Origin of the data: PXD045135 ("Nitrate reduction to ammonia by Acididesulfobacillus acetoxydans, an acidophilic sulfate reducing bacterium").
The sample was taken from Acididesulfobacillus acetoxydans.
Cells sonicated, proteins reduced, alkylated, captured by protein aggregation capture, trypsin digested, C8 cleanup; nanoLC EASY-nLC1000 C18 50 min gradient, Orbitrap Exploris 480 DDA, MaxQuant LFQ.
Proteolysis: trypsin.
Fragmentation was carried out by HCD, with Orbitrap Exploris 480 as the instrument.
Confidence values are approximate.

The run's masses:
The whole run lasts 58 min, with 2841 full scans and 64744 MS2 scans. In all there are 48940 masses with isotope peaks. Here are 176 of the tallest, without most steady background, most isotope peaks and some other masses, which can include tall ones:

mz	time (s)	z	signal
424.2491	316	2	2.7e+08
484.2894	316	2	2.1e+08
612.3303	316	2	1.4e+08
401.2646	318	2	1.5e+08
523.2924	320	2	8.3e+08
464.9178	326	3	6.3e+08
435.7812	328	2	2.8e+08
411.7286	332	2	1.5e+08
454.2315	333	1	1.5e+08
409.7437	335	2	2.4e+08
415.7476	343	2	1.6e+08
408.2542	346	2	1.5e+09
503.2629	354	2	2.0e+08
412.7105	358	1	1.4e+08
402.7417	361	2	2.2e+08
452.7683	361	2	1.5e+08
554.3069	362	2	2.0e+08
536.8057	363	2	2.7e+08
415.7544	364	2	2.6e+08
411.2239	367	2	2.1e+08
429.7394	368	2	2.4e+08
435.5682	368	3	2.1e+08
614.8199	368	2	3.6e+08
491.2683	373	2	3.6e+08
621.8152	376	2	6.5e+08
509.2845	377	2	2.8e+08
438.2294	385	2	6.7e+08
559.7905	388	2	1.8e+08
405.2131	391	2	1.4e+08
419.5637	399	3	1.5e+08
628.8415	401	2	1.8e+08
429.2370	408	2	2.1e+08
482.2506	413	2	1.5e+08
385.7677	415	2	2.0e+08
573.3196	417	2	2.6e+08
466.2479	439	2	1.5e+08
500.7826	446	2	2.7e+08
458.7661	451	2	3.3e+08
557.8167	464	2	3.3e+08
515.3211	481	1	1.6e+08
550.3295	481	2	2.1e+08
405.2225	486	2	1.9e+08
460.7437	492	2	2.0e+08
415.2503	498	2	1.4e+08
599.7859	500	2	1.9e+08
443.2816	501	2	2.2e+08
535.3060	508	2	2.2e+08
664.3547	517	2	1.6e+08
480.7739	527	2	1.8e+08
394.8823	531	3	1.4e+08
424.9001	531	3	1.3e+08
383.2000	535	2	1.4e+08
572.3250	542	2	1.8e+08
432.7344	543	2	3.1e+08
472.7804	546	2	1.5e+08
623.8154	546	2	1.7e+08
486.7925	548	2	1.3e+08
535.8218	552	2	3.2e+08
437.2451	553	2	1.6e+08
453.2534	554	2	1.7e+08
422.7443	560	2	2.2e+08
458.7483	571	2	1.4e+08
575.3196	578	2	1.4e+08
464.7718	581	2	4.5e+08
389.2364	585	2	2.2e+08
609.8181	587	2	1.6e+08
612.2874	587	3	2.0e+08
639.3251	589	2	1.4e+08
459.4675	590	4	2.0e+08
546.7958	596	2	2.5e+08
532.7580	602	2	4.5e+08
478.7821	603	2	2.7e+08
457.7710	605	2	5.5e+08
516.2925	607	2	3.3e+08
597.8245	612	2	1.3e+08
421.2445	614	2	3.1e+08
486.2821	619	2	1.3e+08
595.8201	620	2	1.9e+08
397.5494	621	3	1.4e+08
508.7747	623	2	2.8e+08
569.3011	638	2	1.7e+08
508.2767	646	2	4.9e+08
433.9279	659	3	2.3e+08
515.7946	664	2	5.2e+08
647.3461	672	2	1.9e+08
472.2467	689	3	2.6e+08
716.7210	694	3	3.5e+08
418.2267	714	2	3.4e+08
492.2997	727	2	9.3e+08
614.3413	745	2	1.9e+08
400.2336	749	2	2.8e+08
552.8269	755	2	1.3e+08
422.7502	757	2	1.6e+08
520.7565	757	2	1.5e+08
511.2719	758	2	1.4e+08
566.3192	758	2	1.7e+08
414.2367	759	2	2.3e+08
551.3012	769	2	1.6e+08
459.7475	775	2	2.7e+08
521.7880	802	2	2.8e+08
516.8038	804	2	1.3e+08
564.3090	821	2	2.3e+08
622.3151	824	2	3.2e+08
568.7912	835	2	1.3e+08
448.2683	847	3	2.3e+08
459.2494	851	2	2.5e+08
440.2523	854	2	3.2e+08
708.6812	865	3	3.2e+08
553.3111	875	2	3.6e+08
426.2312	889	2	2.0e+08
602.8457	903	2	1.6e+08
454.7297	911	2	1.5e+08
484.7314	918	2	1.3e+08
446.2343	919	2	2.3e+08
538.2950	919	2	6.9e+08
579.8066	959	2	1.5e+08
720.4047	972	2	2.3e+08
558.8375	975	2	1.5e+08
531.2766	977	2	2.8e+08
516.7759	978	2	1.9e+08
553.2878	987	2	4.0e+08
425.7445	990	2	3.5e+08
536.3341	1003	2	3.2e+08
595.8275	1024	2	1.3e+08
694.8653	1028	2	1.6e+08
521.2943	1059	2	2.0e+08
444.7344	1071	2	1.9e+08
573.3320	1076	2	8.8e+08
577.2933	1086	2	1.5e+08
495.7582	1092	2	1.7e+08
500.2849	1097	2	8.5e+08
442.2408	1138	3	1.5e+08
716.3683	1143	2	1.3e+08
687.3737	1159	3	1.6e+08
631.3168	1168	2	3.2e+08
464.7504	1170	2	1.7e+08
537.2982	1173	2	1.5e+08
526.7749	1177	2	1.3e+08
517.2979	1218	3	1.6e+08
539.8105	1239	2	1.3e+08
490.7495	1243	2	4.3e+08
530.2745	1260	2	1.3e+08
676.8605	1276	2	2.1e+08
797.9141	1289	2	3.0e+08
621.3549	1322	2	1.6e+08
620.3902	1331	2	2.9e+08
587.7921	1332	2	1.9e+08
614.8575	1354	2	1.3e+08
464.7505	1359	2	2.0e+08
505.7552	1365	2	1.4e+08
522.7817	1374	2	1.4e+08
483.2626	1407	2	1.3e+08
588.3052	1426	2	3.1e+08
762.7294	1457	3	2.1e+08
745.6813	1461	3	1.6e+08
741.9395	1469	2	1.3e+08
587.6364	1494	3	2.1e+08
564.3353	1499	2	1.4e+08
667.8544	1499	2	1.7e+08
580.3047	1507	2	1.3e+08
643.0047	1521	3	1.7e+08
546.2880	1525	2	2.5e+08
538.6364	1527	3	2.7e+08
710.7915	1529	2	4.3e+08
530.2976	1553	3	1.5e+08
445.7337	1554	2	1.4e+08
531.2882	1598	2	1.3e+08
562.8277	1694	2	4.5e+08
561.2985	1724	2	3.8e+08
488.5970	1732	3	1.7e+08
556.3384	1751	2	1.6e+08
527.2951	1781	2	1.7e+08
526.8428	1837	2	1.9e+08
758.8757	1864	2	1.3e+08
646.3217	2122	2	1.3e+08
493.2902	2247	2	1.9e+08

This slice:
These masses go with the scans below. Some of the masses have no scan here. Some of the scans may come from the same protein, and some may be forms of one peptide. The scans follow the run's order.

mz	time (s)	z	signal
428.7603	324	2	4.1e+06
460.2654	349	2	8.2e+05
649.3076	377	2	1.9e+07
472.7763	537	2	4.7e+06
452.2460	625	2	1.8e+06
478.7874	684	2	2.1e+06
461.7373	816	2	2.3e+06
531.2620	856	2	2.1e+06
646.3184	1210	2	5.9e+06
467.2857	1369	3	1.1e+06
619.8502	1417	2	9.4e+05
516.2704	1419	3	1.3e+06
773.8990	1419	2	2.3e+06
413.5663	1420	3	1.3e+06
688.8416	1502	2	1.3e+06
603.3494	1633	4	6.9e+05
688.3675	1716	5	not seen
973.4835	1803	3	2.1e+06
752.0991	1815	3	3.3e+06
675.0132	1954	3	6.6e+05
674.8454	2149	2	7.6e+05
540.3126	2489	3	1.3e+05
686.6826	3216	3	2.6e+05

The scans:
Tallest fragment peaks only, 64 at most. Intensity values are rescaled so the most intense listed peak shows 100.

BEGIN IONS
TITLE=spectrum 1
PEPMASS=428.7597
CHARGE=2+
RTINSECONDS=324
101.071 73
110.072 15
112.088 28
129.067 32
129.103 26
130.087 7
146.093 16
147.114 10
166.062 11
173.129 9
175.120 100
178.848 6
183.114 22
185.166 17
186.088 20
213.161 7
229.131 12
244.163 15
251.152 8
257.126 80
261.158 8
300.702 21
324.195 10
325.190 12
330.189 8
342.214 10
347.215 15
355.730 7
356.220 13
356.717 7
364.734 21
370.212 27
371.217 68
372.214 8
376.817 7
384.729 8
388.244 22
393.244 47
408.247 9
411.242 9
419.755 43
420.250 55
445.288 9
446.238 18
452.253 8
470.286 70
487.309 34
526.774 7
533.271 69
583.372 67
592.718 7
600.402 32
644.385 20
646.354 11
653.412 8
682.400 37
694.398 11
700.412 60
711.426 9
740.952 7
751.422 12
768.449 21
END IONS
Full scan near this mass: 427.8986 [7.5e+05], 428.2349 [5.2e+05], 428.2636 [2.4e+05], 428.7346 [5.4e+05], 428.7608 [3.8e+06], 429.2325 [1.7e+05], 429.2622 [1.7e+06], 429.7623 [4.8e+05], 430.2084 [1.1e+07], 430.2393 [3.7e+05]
First choice: AGQLVGRR
How sure: confident
What each peak is:
- 175.120: y1
- 388.244: y3
- 487.309: y4
- 244.163: y4 2+
- 600.402: y5
- 300.702: y5 2+
- 364.734: y6 2+
- 393.244: y7 2+
- 129.067: b2
- 257.126: b3
- 370.212: b4
- 682.400: b7
- 371.217: y3-NH3
- 470.286: y4-NH3
- 583.372: y5-NH3
- 711.426: y6-NH3
- 356.220: y6-NH3 2+
- 768.449: y7-NH3
- 384.729: y7-NH3 2+
- 452.253: b5-NH3
- 101.071: a2
- 229.131: a3
- 342.214: a4
- 419.755: precursor-H2O 2+
- 420.250: precursor-NH3 2+
- 185.166: internal LV-CO
- 186.088: internal GQ
- 213.161: internal LV
- 112.088: imm(R-NH3)

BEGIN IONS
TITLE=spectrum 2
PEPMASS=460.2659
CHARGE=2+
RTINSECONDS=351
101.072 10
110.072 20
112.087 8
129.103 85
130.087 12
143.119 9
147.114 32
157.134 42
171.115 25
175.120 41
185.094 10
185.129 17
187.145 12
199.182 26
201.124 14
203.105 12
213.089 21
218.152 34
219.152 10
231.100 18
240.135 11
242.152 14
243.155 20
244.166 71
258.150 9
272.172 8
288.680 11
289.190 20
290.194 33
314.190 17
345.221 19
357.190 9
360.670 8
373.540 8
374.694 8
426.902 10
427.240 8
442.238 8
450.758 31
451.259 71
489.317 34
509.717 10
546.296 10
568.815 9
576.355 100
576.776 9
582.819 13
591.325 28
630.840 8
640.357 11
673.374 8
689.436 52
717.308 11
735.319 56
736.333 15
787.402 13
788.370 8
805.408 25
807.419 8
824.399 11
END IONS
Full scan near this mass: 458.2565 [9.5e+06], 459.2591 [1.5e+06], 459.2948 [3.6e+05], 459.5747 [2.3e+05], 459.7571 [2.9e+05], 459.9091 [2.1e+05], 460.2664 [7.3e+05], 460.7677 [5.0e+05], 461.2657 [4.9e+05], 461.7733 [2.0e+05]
First choice: ETLSSVKR
How sure: fairly confident
What each peak is:
- 175.120: y1
- 489.317: y4
- 576.355: y5
- 288.680: y5 2+
- 689.436: y6
- 345.221: y6 2+
- 231.100: b2
- 213.089: b2-H2O
- 203.105: a2
- 451.259: precursor-H2O 2+
- 112.087: imm(R-NH3)

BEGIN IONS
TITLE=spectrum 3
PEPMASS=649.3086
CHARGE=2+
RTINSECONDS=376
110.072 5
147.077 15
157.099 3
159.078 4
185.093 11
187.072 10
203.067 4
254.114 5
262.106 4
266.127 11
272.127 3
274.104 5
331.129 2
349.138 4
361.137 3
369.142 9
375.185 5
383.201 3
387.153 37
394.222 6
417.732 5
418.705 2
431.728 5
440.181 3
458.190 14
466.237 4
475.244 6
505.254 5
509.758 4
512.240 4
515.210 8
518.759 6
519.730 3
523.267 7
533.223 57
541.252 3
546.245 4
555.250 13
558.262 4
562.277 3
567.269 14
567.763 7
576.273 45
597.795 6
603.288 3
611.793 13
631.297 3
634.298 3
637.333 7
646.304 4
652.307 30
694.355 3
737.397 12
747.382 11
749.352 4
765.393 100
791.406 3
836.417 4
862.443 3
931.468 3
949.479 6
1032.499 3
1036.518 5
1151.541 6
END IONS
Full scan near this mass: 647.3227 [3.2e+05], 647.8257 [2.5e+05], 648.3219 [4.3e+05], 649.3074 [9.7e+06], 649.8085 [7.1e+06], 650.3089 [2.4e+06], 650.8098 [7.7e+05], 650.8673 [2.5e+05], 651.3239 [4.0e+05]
First choice: AGHKEEIPSSDAG
How sure: confident
What each peak is:
- 147.077: y2
- 262.106: y3
- 349.138: y4
- 533.223: y6
- 646.304: y7
- 1032.499: y10
- 266.127: b3
- 394.222: b4
- 523.267: b5
- 652.307: b6
- 765.393: b7
- 383.201: b7 2+
- 862.443: b8
- 431.728: b8 2+
- 949.479: b9
- 475.244: b9 2+
- 1036.518: b10
- 518.759: b10 2+
- 1151.541: b11
- 576.273: b11 2+
- 611.793: b12 2+
- 331.129: y4-H2O
- 515.210: y6-H2O
- 505.254: b5-H2O
- 634.298: b6-H2O
- 747.382: b7-H2O
- 931.468: b9-H2O
- 466.237: b9-H2O 2+
- 509.758: b10-H2O 2+
- 567.269: b11-H2O 2+
- 567.763: b11-NH3 2+
- 737.397: a7
- 157.099: internal PS-CO
- 159.078: internal DA-CO
- 185.093: internal PS
- 187.072: internal DA
- 203.067: internal SD
- 254.114: internal PSS-H2O
- 272.127: internal PSS
- 274.104: internal SDA
- 361.137: internal SSDA
- 387.153: internal PSSD
- 458.190: internal PSSDA
- 110.072: imm(H)

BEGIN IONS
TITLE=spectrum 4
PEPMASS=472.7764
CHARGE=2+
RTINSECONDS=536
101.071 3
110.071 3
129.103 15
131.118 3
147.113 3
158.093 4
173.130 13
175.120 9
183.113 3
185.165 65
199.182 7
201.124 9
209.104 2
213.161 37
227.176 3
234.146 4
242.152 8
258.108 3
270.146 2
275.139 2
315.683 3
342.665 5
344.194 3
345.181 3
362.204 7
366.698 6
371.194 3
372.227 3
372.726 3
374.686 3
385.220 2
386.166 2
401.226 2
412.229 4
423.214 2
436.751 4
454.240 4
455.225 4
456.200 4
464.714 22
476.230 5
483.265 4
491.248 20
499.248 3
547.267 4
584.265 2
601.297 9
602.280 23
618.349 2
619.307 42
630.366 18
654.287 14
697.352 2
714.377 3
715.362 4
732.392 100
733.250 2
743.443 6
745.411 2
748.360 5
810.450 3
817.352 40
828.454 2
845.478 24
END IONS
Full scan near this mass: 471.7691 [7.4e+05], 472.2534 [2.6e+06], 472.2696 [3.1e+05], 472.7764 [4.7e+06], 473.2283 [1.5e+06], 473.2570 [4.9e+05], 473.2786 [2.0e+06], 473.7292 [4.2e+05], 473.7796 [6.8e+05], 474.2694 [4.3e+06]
First choice: VLIQEQSK
How sure: confident
What each peak is:
- 147.113: y1
- 234.146: y2
- 362.204: y3
- 491.248: y4
- 619.307: y5
- 732.392: y6
- 366.698: y6 2+
- 845.478: y7
- 213.161: b2
- 129.103: y1-H2O
- 344.194: y3-H2O
- 345.181: y3-NH3
- 601.297: y5-H2O
- 602.280: y5-NH3
- 714.377: y6-H2O
- 715.362: y6-NH3
- 828.454: y7-NH3
- 185.165: a2
- 199.182: internal LI-CO
- 227.176: internal LI
- 242.152: internal IQ
- 258.108: internal QE
- 371.194: internal IQE
- 386.166: internal QEQ
- 101.071: imm(Q)

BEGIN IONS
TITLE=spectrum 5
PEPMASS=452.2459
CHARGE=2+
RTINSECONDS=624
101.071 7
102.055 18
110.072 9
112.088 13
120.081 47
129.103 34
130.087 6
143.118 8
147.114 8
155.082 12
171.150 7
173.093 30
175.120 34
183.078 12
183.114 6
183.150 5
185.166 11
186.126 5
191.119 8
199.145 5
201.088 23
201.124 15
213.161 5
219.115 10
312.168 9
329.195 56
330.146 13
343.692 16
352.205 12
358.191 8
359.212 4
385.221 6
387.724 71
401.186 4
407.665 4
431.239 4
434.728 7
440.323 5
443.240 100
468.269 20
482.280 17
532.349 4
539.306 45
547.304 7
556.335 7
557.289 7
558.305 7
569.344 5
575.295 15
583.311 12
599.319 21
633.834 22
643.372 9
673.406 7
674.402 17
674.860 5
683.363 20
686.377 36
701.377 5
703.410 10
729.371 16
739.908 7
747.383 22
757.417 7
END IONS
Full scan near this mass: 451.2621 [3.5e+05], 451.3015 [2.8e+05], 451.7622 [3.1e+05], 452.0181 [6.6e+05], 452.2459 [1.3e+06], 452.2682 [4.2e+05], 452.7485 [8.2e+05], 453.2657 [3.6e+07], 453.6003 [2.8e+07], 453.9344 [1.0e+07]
First choice: EAFARPGR
How sure: confident
What each peak is:
- 175.120: y1
- 329.195: y3
- 556.335: y5
- 703.410: y6
- 352.205: y6 2+
- 387.724: y7 2+
- 201.088: b2
- 575.295: b5
- 729.371: b7
- 312.168: y3-NH3
- 468.269: y4-NH3
- 539.306: y5-NH3
- 686.377: y6-NH3
- 343.692: y6-NH3 2+
- 757.417: y7-NH3
- 183.078: b2-H2O
- 330.146: b3-H2O
- 401.186: b4-H2O
- 557.289: b5-H2O
- 102.055: a1
- 173.093: a2
- 547.304: a5
- 701.377: a7
- 443.240: precursor-H2O 2+
- 155.082: internal PG
- 191.119: internal AF-CO
- 219.115: internal AF
- 112.088: imm(R-NH3)
- 120.081: imm(F)

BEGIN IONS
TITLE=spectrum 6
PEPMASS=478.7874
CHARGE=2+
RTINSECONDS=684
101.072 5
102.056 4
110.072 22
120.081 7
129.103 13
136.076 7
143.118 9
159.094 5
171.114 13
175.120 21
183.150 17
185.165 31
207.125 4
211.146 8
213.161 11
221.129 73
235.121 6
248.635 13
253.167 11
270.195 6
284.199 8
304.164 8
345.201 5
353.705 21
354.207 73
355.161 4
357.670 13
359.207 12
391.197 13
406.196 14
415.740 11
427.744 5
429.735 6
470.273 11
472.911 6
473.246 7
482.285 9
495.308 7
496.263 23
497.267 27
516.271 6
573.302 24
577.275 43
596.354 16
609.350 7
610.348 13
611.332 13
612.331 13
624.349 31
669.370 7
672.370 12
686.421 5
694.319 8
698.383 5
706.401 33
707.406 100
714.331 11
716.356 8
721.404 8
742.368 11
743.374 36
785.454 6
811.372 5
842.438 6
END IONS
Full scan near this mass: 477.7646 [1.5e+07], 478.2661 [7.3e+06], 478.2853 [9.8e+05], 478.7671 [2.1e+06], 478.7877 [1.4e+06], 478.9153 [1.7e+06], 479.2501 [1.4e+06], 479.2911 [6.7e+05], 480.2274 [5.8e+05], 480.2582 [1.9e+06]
First choice: NRVEGLIR
How sure: leaning
What each peak is:
- 175.120: y1
- 686.421: y6
- 669.370: b6
- 470.273: precursor-NH3 2+
- 102.056: imm(E)
Likely co-fragmented peptide: LRPQEPHWSER [z=3] - y2 304.164, y3 391.197, b4 495.308, y4 577.275, b5 624.349, y5 714.331, b6 721.404

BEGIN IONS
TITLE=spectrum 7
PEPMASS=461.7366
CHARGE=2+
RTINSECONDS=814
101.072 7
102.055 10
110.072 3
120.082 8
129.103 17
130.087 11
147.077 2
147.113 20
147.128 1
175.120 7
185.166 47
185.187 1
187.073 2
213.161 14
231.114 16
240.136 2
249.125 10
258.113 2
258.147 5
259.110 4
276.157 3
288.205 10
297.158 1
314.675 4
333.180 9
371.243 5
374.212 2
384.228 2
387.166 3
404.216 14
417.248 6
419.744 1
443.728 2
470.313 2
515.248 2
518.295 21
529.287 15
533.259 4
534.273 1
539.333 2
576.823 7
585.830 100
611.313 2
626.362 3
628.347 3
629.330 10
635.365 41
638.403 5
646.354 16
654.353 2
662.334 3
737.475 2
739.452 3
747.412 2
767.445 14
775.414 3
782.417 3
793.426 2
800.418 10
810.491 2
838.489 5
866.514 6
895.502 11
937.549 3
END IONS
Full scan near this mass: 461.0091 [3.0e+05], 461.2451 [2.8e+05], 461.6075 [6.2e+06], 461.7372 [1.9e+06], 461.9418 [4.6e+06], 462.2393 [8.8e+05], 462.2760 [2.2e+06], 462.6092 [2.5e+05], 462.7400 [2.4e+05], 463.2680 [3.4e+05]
First choice: EFQTEIR
How sure: confident
What each peak is:
- 175.120: y1
- 288.205: y2
- 417.248: y3
- 518.295: y4
- 646.354: y5
- 793.426: y6
- 628.347: y5-H2O
- 629.330: y5-NH3
- 314.675: y5-H2O 2+
- 775.414: y6-H2O
- 259.110: b2-H2O
- 387.166: b3-H2O
- 102.055: a1
- 249.125: a2
- 101.072: imm(Q)
- 120.082: imm(F)
Likely co-fragmented peptide: IVLTRPAVEAGEK [z=3] - y1 147.113, b2 213.161, y2 276.157, y3 333.180, y4 404.216, y5 533.259, y8 800.418

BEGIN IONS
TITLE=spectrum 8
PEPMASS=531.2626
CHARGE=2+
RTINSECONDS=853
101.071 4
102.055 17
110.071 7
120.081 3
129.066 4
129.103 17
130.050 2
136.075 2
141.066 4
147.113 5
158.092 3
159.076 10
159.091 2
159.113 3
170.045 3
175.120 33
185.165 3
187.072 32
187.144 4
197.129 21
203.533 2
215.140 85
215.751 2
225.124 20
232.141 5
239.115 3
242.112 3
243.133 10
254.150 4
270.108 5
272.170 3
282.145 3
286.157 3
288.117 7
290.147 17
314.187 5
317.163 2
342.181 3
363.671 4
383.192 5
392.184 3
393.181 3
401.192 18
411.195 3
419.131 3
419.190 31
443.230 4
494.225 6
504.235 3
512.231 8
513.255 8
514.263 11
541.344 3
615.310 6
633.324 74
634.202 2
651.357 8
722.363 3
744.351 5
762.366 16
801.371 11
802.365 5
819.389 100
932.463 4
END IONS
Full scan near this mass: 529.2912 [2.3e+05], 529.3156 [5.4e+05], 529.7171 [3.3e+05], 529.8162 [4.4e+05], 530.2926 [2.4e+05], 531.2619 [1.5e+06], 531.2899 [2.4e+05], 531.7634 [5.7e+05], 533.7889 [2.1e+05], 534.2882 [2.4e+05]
First choice: ELGETLEDR
How sure: confident
What each peak is:
- 175.120: y1
- 290.147: y2
- 419.190: y3
- 633.324: y5
- 317.163: y5 2+
- 762.366: y6
- 819.389: y7
- 243.133: b2
- 158.092: y1-NH3
- 514.263: y4-H2O
- 615.310: y5-H2O
- 744.351: y6-H2O
- 801.371: y7-H2O
- 802.365: y7-NH3
- 401.192: y7-H2O 2+
- 225.124: b2-H2O
- 282.145: b3-H2O
- 102.055: a1
- 215.140: a2
- 159.076: internal GE-CO
- 187.072: internal GE

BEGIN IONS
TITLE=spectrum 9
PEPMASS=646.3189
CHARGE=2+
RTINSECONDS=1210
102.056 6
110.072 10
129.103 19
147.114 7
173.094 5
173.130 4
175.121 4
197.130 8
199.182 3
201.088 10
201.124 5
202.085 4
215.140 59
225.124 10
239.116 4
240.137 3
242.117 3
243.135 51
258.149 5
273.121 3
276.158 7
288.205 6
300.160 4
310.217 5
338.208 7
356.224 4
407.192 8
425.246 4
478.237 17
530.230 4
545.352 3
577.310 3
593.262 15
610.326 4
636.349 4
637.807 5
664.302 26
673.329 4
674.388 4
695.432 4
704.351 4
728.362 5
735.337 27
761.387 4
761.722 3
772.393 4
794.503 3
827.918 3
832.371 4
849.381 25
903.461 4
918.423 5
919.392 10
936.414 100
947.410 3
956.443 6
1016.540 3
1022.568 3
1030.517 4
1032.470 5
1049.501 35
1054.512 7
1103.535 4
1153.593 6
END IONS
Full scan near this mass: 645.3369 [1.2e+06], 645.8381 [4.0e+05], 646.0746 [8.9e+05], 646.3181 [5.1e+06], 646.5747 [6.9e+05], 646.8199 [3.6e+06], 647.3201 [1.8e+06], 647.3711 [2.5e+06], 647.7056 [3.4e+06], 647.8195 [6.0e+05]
First choice: ELISNAADAMEK
How sure: confident
What each peak is:
- 147.114: y1
- 276.158: y2
- 478.237: y4
- 593.262: y5
- 664.302: y6
- 735.337: y7
- 849.381: y8
- 936.414: y9
- 1049.501: y10
- 243.135: b2
- 356.224: b3
- 129.103: y1-H2O
- 258.149: y2-H2O
- 919.392: y9-NH3
- 1032.470: y10-NH3
- 225.124: b2-H2O
- 338.208: b3-H2O
- 425.246: b4-H2O
- 610.326: b6-H2O
- 102.056: a1
- 215.140: a2
- 637.807: precursor-NH3 2+
- 173.130: internal IS-CO
- 201.124: internal IS
- 202.085: internal SN
- 273.121: internal SNA

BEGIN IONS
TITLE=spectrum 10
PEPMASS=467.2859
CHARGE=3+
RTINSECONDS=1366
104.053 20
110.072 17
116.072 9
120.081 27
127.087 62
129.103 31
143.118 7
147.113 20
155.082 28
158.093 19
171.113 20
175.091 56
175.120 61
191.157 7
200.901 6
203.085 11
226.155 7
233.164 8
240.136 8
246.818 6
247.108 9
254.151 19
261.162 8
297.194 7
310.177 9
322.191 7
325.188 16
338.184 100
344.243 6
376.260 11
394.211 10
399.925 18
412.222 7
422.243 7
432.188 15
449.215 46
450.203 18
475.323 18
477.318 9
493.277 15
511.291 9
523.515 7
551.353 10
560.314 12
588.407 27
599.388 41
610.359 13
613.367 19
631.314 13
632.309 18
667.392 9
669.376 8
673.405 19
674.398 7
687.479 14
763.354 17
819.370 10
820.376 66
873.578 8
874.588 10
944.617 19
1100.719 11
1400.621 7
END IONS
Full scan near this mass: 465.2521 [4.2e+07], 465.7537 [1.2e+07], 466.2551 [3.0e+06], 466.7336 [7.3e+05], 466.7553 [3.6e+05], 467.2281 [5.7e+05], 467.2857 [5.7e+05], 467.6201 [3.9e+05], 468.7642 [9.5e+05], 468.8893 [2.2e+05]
First choice: AMPGVASVVLVTKK
How sure: confident
What each peak is:
- 147.113: y1
- 376.260: y3
- 475.323: y4
- 588.407: y5
- 687.479: y6
- 344.243: y6 2+
- 873.578: y8
- 944.617: y9
- 1100.719: y11
- 599.388: y12 2+
- 399.925: y12 3+
- 203.085: b2
- 129.103: y1-H2O
- 175.091: a2
- 254.151: internal PGV
- 325.188: internal PGVA
- 412.222: internal PGVAS
- 511.291: internal PGVASV
- 104.053: imm(M)

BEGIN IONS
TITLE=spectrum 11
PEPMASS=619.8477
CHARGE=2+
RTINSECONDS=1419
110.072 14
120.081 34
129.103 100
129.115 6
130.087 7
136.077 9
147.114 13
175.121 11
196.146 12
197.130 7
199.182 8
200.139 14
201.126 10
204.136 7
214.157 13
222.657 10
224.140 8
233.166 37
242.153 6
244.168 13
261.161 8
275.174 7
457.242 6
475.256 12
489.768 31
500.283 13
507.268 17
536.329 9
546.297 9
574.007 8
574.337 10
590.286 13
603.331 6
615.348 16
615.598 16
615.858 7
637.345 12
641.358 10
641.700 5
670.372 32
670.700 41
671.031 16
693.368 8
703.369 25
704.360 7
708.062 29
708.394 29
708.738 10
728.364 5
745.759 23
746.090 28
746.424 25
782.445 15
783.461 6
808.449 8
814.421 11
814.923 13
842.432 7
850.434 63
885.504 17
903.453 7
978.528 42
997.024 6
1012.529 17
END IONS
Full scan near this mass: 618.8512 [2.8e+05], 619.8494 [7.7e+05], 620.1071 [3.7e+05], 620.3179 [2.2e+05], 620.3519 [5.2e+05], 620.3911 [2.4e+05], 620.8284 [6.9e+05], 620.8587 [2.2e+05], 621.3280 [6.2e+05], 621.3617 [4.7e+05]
First choice: FLKFLDEQAK
How sure: confident
What each peak is:
- 147.114: y1
- 475.256: y4
- 590.286: y5
- 703.369: y6
- 850.434: y7
- 978.528: y8
- 489.768: y8 2+
- 261.161: b2
- 536.329: b4
- 129.103: y1-H2O
- 130.087: y1-NH3
- 200.139: y2-H2O
- 201.126: y2-NH3
- 457.242: y4-H2O
- 746.424: b6-H2O
- 233.166: a2
- 120.081: imm(F)

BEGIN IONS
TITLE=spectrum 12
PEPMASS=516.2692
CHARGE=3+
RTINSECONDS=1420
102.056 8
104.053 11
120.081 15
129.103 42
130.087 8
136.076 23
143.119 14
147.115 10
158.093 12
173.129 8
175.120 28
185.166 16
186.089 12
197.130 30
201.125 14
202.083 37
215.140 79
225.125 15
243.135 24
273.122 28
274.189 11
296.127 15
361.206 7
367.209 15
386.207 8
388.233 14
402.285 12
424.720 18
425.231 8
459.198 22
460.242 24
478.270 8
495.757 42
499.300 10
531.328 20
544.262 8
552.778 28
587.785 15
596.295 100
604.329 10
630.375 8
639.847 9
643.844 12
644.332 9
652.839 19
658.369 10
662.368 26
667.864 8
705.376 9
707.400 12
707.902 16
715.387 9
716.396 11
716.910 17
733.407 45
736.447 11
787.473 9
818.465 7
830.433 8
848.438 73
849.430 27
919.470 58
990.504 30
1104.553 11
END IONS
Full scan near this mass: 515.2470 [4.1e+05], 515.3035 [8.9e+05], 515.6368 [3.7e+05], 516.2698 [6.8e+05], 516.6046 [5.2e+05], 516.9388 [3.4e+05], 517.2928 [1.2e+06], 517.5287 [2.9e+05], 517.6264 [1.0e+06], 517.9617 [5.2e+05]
Against scan 9, this peptide measures about 255.16 Da heavier. Recurring here: that scan's b2. Moved by the same mass: scan 9's y1 to 402.285 (y3 here), y2 to 531.328 (y4 here), y4 to 733.407 (y6 here), y5 to 848.438 (y7 here), y6 to 919.470 (y8 here).
First choice: ELISNAADAMEKVR
How sure: confident
What each peak is:
- 175.120: y1
- 274.189: y2
- 402.285: y3
- 531.328: y4
- 662.368: y5
- 733.407: y6
- 367.209: y6 2+
- 848.438: y7
- 424.720: y7 2+
- 919.470: y8
- 460.242: y8 2+
- 990.504: y9
- 495.757: y9 2+
- 1104.553: y10
- 552.778: y10 2+
- 596.295: y11 2+
- 652.839: y12 2+
- 243.135: b2
- 158.093: y1-NH3
- 544.262: y10-NH3 2+
- 587.785: y11-NH3 2+
- 644.332: y12-NH3 2+
- 225.125: b2-H2O
- 102.056: a1
- 215.140: a2
- 173.129: internal IS-CO
- 186.089: internal NA
- 201.125: internal IS
- 202.083: internal SN
- 273.122: internal SNA
- 386.207: internal ISNA
- 104.053: imm(M)

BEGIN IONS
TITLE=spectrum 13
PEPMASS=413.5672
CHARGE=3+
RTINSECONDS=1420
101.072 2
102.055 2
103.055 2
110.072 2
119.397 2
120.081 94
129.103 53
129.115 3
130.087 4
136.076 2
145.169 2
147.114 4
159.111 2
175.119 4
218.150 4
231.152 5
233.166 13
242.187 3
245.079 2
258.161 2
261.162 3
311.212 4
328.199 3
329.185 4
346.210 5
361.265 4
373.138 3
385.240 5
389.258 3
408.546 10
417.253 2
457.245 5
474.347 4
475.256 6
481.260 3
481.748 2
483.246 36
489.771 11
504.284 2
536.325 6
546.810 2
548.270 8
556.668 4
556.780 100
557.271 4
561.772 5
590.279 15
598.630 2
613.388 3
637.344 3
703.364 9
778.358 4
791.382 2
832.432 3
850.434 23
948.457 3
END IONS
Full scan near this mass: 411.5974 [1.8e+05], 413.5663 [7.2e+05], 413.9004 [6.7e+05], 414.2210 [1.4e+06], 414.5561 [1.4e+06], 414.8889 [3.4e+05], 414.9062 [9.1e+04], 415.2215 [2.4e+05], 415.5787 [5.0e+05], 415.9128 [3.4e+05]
The same neutral mass as scan 11, in a different charge state and at about the same time. Recurring here: scan 11's b2, b4, y1, y4, y5, y6, y7 and y8 2+.
First choice: FLKFLDEQAK
How sure: confident
What each peak is:
- 147.114: y1
- 218.150: y2
- 346.210: y3
- 475.256: y4
- 590.279: y5
- 703.364: y6
- 850.434: y7
- 489.771: y8 2+
- 261.162: b2
- 389.258: b3
- 536.325: b4
- 129.103: y1-H2O
- 130.087: y1-NH3
- 328.199: y3-H2O
- 329.185: y3-NH3
- 457.245: y4-H2O
- 832.432: y7-H2O
- 481.260: y8-NH3 2+
- 233.166: a2
- 361.265: a3
- 242.187: internal LK
- 245.079: internal DE
- 373.138: internal DEQ
- 504.284: internal KFLD
- 101.072: imm(Q)
- 102.055: imm(E)
- 120.081: imm(F)

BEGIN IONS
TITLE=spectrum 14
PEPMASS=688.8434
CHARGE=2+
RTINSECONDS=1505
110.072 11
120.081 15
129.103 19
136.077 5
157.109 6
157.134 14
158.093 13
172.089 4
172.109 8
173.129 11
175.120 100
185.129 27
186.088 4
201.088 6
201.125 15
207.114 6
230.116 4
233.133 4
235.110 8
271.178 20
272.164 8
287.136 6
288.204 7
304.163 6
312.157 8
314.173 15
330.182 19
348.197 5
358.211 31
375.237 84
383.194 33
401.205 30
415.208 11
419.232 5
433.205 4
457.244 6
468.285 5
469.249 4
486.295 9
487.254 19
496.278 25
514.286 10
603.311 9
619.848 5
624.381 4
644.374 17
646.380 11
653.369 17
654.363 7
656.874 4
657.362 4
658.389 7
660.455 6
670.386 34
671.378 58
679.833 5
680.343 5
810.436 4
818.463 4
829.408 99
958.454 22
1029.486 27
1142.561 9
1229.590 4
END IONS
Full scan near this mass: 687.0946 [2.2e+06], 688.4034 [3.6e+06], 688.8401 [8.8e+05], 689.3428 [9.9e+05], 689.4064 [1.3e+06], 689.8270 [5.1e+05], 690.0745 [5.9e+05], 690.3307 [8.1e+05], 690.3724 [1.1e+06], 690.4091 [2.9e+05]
First choice: FSLAEPEGIEER
How sure: confident
What each peak is:
- 175.120: y1
- 304.163: y2
- 433.205: y3
- 603.311: y5
- 829.408: y7
- 415.208: y7 2+
- 958.454: y8
- 1029.486: y9
- 1142.561: y10
- 1229.590: y11
- 235.110: b2
- 348.197: b3
- 419.232: b4
- 157.109: y1-H2O
- 158.093: y1-NH3
- 287.136: y2-NH3
- 330.182: b3-H2O
- 207.114: a2
- 679.833: precursor-H2O 2+
- 272.164: internal SLA
- 314.173: internal LAE
- 401.205: internal SLAE
- 120.081: imm(F)

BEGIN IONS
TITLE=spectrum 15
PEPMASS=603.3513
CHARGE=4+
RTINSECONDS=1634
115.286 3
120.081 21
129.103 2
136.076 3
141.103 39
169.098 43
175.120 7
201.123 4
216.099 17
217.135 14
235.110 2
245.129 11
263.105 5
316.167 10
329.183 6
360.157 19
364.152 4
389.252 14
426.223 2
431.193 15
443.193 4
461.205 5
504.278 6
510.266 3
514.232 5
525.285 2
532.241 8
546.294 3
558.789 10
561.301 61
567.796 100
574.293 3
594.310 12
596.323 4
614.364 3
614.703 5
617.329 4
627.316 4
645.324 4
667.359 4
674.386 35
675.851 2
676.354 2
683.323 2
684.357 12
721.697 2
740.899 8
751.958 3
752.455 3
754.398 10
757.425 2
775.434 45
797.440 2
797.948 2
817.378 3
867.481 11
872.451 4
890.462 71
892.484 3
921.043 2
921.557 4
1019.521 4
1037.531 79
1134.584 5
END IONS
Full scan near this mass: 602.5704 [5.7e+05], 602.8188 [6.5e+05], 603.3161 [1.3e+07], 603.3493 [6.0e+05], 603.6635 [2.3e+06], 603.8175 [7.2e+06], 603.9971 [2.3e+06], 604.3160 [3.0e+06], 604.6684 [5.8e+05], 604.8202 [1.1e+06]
First choice: DLNQVGPAILEINRNHPLIKR
How sure: tentative
What each peak is:
- 175.120: y1
- 751.958: y12 2+
- 921.043: y16 2+
- 614.364: y16 3+
- 627.316: b6
- 890.462: b9-H2O
- 201.123: a2
- 614.703: y16 3+ isotope
- 752.455: y12 2+ isotope
Likely co-fragmented peptide: TNILGTENVLSAAVHNR [z=3] - b2 216.099, b3 329.183, y3 426.223, y7 754.398, y8 867.481

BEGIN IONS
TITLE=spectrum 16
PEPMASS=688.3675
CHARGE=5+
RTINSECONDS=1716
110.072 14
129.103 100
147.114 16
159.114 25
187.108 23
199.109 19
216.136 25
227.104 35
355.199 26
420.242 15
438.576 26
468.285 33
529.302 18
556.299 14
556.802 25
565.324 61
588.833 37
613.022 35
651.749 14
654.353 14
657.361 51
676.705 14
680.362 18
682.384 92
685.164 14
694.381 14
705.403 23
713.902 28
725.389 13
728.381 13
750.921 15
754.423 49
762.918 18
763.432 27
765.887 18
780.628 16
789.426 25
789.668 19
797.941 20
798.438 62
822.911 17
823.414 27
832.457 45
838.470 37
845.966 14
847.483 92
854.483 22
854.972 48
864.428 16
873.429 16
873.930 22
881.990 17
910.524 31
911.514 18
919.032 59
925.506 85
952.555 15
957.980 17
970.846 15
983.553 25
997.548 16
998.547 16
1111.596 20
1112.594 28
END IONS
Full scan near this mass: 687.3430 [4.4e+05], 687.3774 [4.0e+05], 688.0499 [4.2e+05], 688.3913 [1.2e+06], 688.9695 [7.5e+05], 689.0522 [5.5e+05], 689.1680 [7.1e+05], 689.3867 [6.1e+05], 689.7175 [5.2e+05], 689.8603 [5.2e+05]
First choice: unidentified

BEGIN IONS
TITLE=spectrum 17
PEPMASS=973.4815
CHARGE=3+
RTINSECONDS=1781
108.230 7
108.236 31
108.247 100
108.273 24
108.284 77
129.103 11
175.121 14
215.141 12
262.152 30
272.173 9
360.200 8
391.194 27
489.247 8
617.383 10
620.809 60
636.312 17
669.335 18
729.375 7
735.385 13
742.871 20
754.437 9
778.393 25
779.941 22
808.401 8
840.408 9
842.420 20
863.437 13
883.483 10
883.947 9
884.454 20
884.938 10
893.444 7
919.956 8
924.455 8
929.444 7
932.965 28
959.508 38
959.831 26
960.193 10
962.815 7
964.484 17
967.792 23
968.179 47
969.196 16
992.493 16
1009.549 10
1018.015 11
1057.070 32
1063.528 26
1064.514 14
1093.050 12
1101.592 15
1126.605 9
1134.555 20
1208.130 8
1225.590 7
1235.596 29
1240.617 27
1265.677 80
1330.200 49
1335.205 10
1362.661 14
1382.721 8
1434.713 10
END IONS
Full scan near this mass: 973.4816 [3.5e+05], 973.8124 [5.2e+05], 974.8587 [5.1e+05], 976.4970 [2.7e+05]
First choice: RLYALHEQNDPFAQTAAEQVFENAR
How sure: confident
What each peak is:
- 175.121: y1
- 360.200: y3
- 489.247: y4
- 636.312: y5
- 735.385: y6
- 863.437: y7
- 992.493: y8
- 1063.528: y9
- 1134.555: y10
- 1235.596: y11
- 1434.713: y13
- 617.383: b5
- 754.437: b6
- 883.483: b7
- 1240.617: b10
- 620.809: b10 2+
- 669.335: b11 2+
- 742.871: b12 2+
- 778.393: b13 2+
- 842.420: b14 2+
- 883.947: b15-H2O 2+
- 919.956: b16-NH3 2+
- 967.792: precursor-NH3 3+

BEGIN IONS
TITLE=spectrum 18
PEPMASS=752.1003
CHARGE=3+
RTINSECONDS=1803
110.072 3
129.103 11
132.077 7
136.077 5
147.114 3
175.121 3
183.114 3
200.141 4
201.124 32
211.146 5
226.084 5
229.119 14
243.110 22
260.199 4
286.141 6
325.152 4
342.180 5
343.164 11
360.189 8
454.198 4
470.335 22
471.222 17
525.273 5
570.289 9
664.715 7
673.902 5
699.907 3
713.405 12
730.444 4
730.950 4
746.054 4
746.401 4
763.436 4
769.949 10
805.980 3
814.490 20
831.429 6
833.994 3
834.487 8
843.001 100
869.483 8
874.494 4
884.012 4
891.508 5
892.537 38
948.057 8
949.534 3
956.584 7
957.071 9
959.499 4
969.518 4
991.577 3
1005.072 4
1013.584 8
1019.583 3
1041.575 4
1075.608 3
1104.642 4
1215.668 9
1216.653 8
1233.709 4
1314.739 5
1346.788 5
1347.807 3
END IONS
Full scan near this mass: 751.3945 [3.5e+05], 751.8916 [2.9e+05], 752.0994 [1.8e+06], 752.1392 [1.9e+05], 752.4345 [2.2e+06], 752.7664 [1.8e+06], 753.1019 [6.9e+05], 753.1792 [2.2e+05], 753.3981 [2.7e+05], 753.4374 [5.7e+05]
First choice: DLNQVGPAILEINRNHPLIK
How sure: confident
What each peak is:
- 147.114: y1
- 260.199: y2
- 470.335: y4
- 991.577: y8
- 1233.709: y10
- 1346.788: y11
- 673.902: y11 2+
- 730.444: y12 2+
- 814.490: y14 2+
- 843.001: y15 2+
- 892.537: y16 2+
- 1013.584: y18 2+
- 229.119: b2
- 343.164: b3
- 471.222: b4
- 570.289: b5
- 129.103: y1-H2O
- 805.980: y14-NH3 2+
- 833.994: y15-H2O 2+
- 834.487: y15-NH3 2+
- 884.012: y16-NH3 2+
- 948.057: y17-NH3 2+
- 1005.072: y18-NH3 2+
- 325.152: b3-H2O
- 454.198: b4-NH3
- 201.124: a2
- 211.146: internal PL
- 243.110: internal NQ
- 342.180: internal NQV
- 110.072: imm(H)
- 730.950: y12 2+ isotope

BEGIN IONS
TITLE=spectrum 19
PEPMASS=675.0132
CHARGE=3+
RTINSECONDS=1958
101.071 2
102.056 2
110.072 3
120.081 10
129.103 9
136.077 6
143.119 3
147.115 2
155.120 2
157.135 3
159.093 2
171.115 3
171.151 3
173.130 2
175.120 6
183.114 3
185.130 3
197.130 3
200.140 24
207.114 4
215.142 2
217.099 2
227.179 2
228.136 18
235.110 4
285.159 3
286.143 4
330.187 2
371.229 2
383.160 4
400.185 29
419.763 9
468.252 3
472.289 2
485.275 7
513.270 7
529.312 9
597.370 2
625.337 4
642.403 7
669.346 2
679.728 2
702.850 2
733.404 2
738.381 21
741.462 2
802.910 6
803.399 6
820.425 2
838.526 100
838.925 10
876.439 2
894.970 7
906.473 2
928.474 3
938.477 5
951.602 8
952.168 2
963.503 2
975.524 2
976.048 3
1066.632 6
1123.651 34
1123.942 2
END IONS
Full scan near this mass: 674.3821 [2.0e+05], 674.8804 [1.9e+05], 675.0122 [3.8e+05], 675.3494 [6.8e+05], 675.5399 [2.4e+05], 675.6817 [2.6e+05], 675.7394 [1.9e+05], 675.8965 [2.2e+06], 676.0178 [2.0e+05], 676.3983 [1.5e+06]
Compared with scan 14, this peptide measures about 646.35 Da heavier. Shared peaks include that scan's b2 and y1. Shifted by that mass, divided by the ion's charge: scan 14's y7 2+ to 738.381 (y12 2+ here).
First choice: FSLAEPEGIEERFTLER
How sure: fairly confident
What each peak is:
- 175.120: y1
- 625.337: y10 2+
- 738.381: y12 2+
- 802.910: y13 2+
- 894.970: y15 2+
- 938.477: y16 2+
- 235.110: b2
- 217.099: b2-H2O
- 330.187: b3-H2O
- 207.114: a2
- 669.346: precursor-NH3 3+
- 102.056: imm(E)
- 120.081: imm(F)
Likely co-fragmented peptide: NLGDIPVLGPSLR [z=2] - b2 228.136, b3 285.159, b4 400.185, y4 472.289, b5 513.270, y5 529.312, y6 642.403, y8 838.526, y9 951.602, y10 1066.632, y11 1123.651

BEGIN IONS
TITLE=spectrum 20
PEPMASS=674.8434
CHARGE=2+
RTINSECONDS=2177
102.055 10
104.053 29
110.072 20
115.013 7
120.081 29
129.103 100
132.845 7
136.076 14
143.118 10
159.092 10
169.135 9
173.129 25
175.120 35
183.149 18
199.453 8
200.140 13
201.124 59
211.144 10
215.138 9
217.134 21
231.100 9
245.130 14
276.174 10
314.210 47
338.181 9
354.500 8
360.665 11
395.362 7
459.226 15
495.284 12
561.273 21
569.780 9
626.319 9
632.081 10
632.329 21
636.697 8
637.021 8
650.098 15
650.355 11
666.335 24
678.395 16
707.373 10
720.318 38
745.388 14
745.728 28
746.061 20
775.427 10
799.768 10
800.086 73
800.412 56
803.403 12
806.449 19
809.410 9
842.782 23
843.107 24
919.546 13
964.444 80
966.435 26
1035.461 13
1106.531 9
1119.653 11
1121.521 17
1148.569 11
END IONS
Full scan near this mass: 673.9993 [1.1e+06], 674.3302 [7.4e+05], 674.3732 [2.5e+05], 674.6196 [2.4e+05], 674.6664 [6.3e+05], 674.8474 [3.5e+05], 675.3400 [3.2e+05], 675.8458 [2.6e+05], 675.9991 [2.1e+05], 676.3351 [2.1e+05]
First choice: SLLAPFPADMMR
How sure: fairly confident
What each peak is:
- 175.120: y1
- 720.318: y6
- 360.665: y6 2+
- 964.444: y8
- 1148.569: y10
- 201.124: b2
- 314.210: b3
- 173.129: a2
- 666.335: precursor-NH3 2+
- 104.053: imm(M)
- 120.081: imm(F)

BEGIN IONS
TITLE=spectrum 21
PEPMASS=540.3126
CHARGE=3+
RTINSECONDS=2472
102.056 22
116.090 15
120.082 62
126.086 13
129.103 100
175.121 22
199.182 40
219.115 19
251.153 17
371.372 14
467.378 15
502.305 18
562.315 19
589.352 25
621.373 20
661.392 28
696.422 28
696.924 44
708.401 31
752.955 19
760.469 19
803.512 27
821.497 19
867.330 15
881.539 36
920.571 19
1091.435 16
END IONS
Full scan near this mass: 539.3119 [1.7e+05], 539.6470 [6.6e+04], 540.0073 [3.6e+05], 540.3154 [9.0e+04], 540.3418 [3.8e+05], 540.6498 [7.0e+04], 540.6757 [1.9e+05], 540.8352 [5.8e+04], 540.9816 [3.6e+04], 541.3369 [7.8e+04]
First choice: unknown

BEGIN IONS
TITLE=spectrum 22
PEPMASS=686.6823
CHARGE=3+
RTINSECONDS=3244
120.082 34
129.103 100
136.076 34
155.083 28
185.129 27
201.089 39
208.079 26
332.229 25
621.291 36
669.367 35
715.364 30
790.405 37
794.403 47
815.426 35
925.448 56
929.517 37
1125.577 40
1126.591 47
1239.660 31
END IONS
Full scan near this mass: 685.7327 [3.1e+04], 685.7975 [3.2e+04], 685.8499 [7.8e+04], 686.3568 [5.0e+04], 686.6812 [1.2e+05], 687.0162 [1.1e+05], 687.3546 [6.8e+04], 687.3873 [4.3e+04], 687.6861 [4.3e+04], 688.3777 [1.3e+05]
First choice: EAIEDYVLSLMGEFEGKK
How sure: fairly confident
What each peak is:
- 332.229: y3
- 794.403: y7
- 925.448: y8
- 1125.577: y10
- 669.367: y12 2+
- 201.089: b2
- 129.103: y1-H2O
- 185.129: internal AI
- 120.082: imm(F)
- 136.076: imm(Y)

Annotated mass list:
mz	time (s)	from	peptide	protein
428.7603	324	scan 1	AGQLVGRR	trpA
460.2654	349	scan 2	ETLSSVKR	Cell division protein FtsX (A0A8S0WVL9)
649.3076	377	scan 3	AGHKEEIPSSDAG	B-box zinc finger (A0A8S0WHG1)
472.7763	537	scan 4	VLIQEQSK	htpG
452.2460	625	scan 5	EAFARPGR	trpA
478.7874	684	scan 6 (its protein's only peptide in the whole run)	NRVEGLIR (uncertain)	Aldehyde dehydrogenase family (A0A8S0WA23), if the peptide is right (rests on one peptide)
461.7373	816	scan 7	EFQTEIR	htpG
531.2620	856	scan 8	ELGETLEDR	B-box zinc finger (A0A8S0WHG1)
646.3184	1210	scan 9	ELISNAADAMEK	htpG
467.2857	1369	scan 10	AMPGVASVVLVTKK	Cell division protein FtsX (A0A8S0WVL9)
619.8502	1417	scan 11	FLKFLDEQAK	htpG
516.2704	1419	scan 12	ELISNAADAMEKVR	htpG
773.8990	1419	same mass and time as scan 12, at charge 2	ELISNAADAMEKVR	htpG
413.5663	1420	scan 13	FLKFLDEQAK	htpG
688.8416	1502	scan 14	FSLAEPEGIEER	Abasic site processing protein (A0A8S0WWF1)
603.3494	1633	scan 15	DLNQVGPAILEINRNHPLIKR (uncertain)	htpG, if the peptide is right
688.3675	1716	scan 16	unlabelled	-
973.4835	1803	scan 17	RLYALHEQNDPFAQTAAEQVFENAR	htpG
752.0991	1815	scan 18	DLNQVGPAILEINRNHPLIK	htpG
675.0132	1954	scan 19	FSLAEPEGIEERFTLER	Abasic site processing protein (A0A8S0WWF1)
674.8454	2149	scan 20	SLLAPFPADMMR	Abasic site processing protein (A0A8S0WWF1)
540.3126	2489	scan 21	unlabelled	-
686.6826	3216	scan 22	EAIEDYVLSLMGEFEGKK	htpG

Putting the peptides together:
- Scans 1 and 5: 2 peptides of Tryptophan synthase alpha chain (trpA, A0A8S0WGP0). These scans cover residues 7-14 and 142-149 of its 279 residues.
- Scans 2 and 10: 2 peptides of Cell division protein FtsX (DEACI_0328, A0A8S0WVL9). These scans cover residues 12-19 and 83-96 of its 296 residues.
- Scans 3 and 8: 2 peptides of B-box zinc finger (DEACI_3351, A0A8S0WHG1). These scans cover residues 128-136 and 220-232 of its 232 residues.
- Scans 4, 7, 9, 11, 12, 13, 17, 18 and 22: 8 peptides of Chaperone protein HtpG (htpG, A0A8S0XBU3). These scans cover residues 9-15, 35-48, 291-298, 343-352, 448-465 and 546-590 of its 615 residues. Scan 15 may belong here too.
- Scans 14, 19 and 20: 3 peptides of Abasic site processing protein (DEACI_0893, A0A8S0WWF1). These scans cover residues 5-21 and 187-198 of its 227 residues.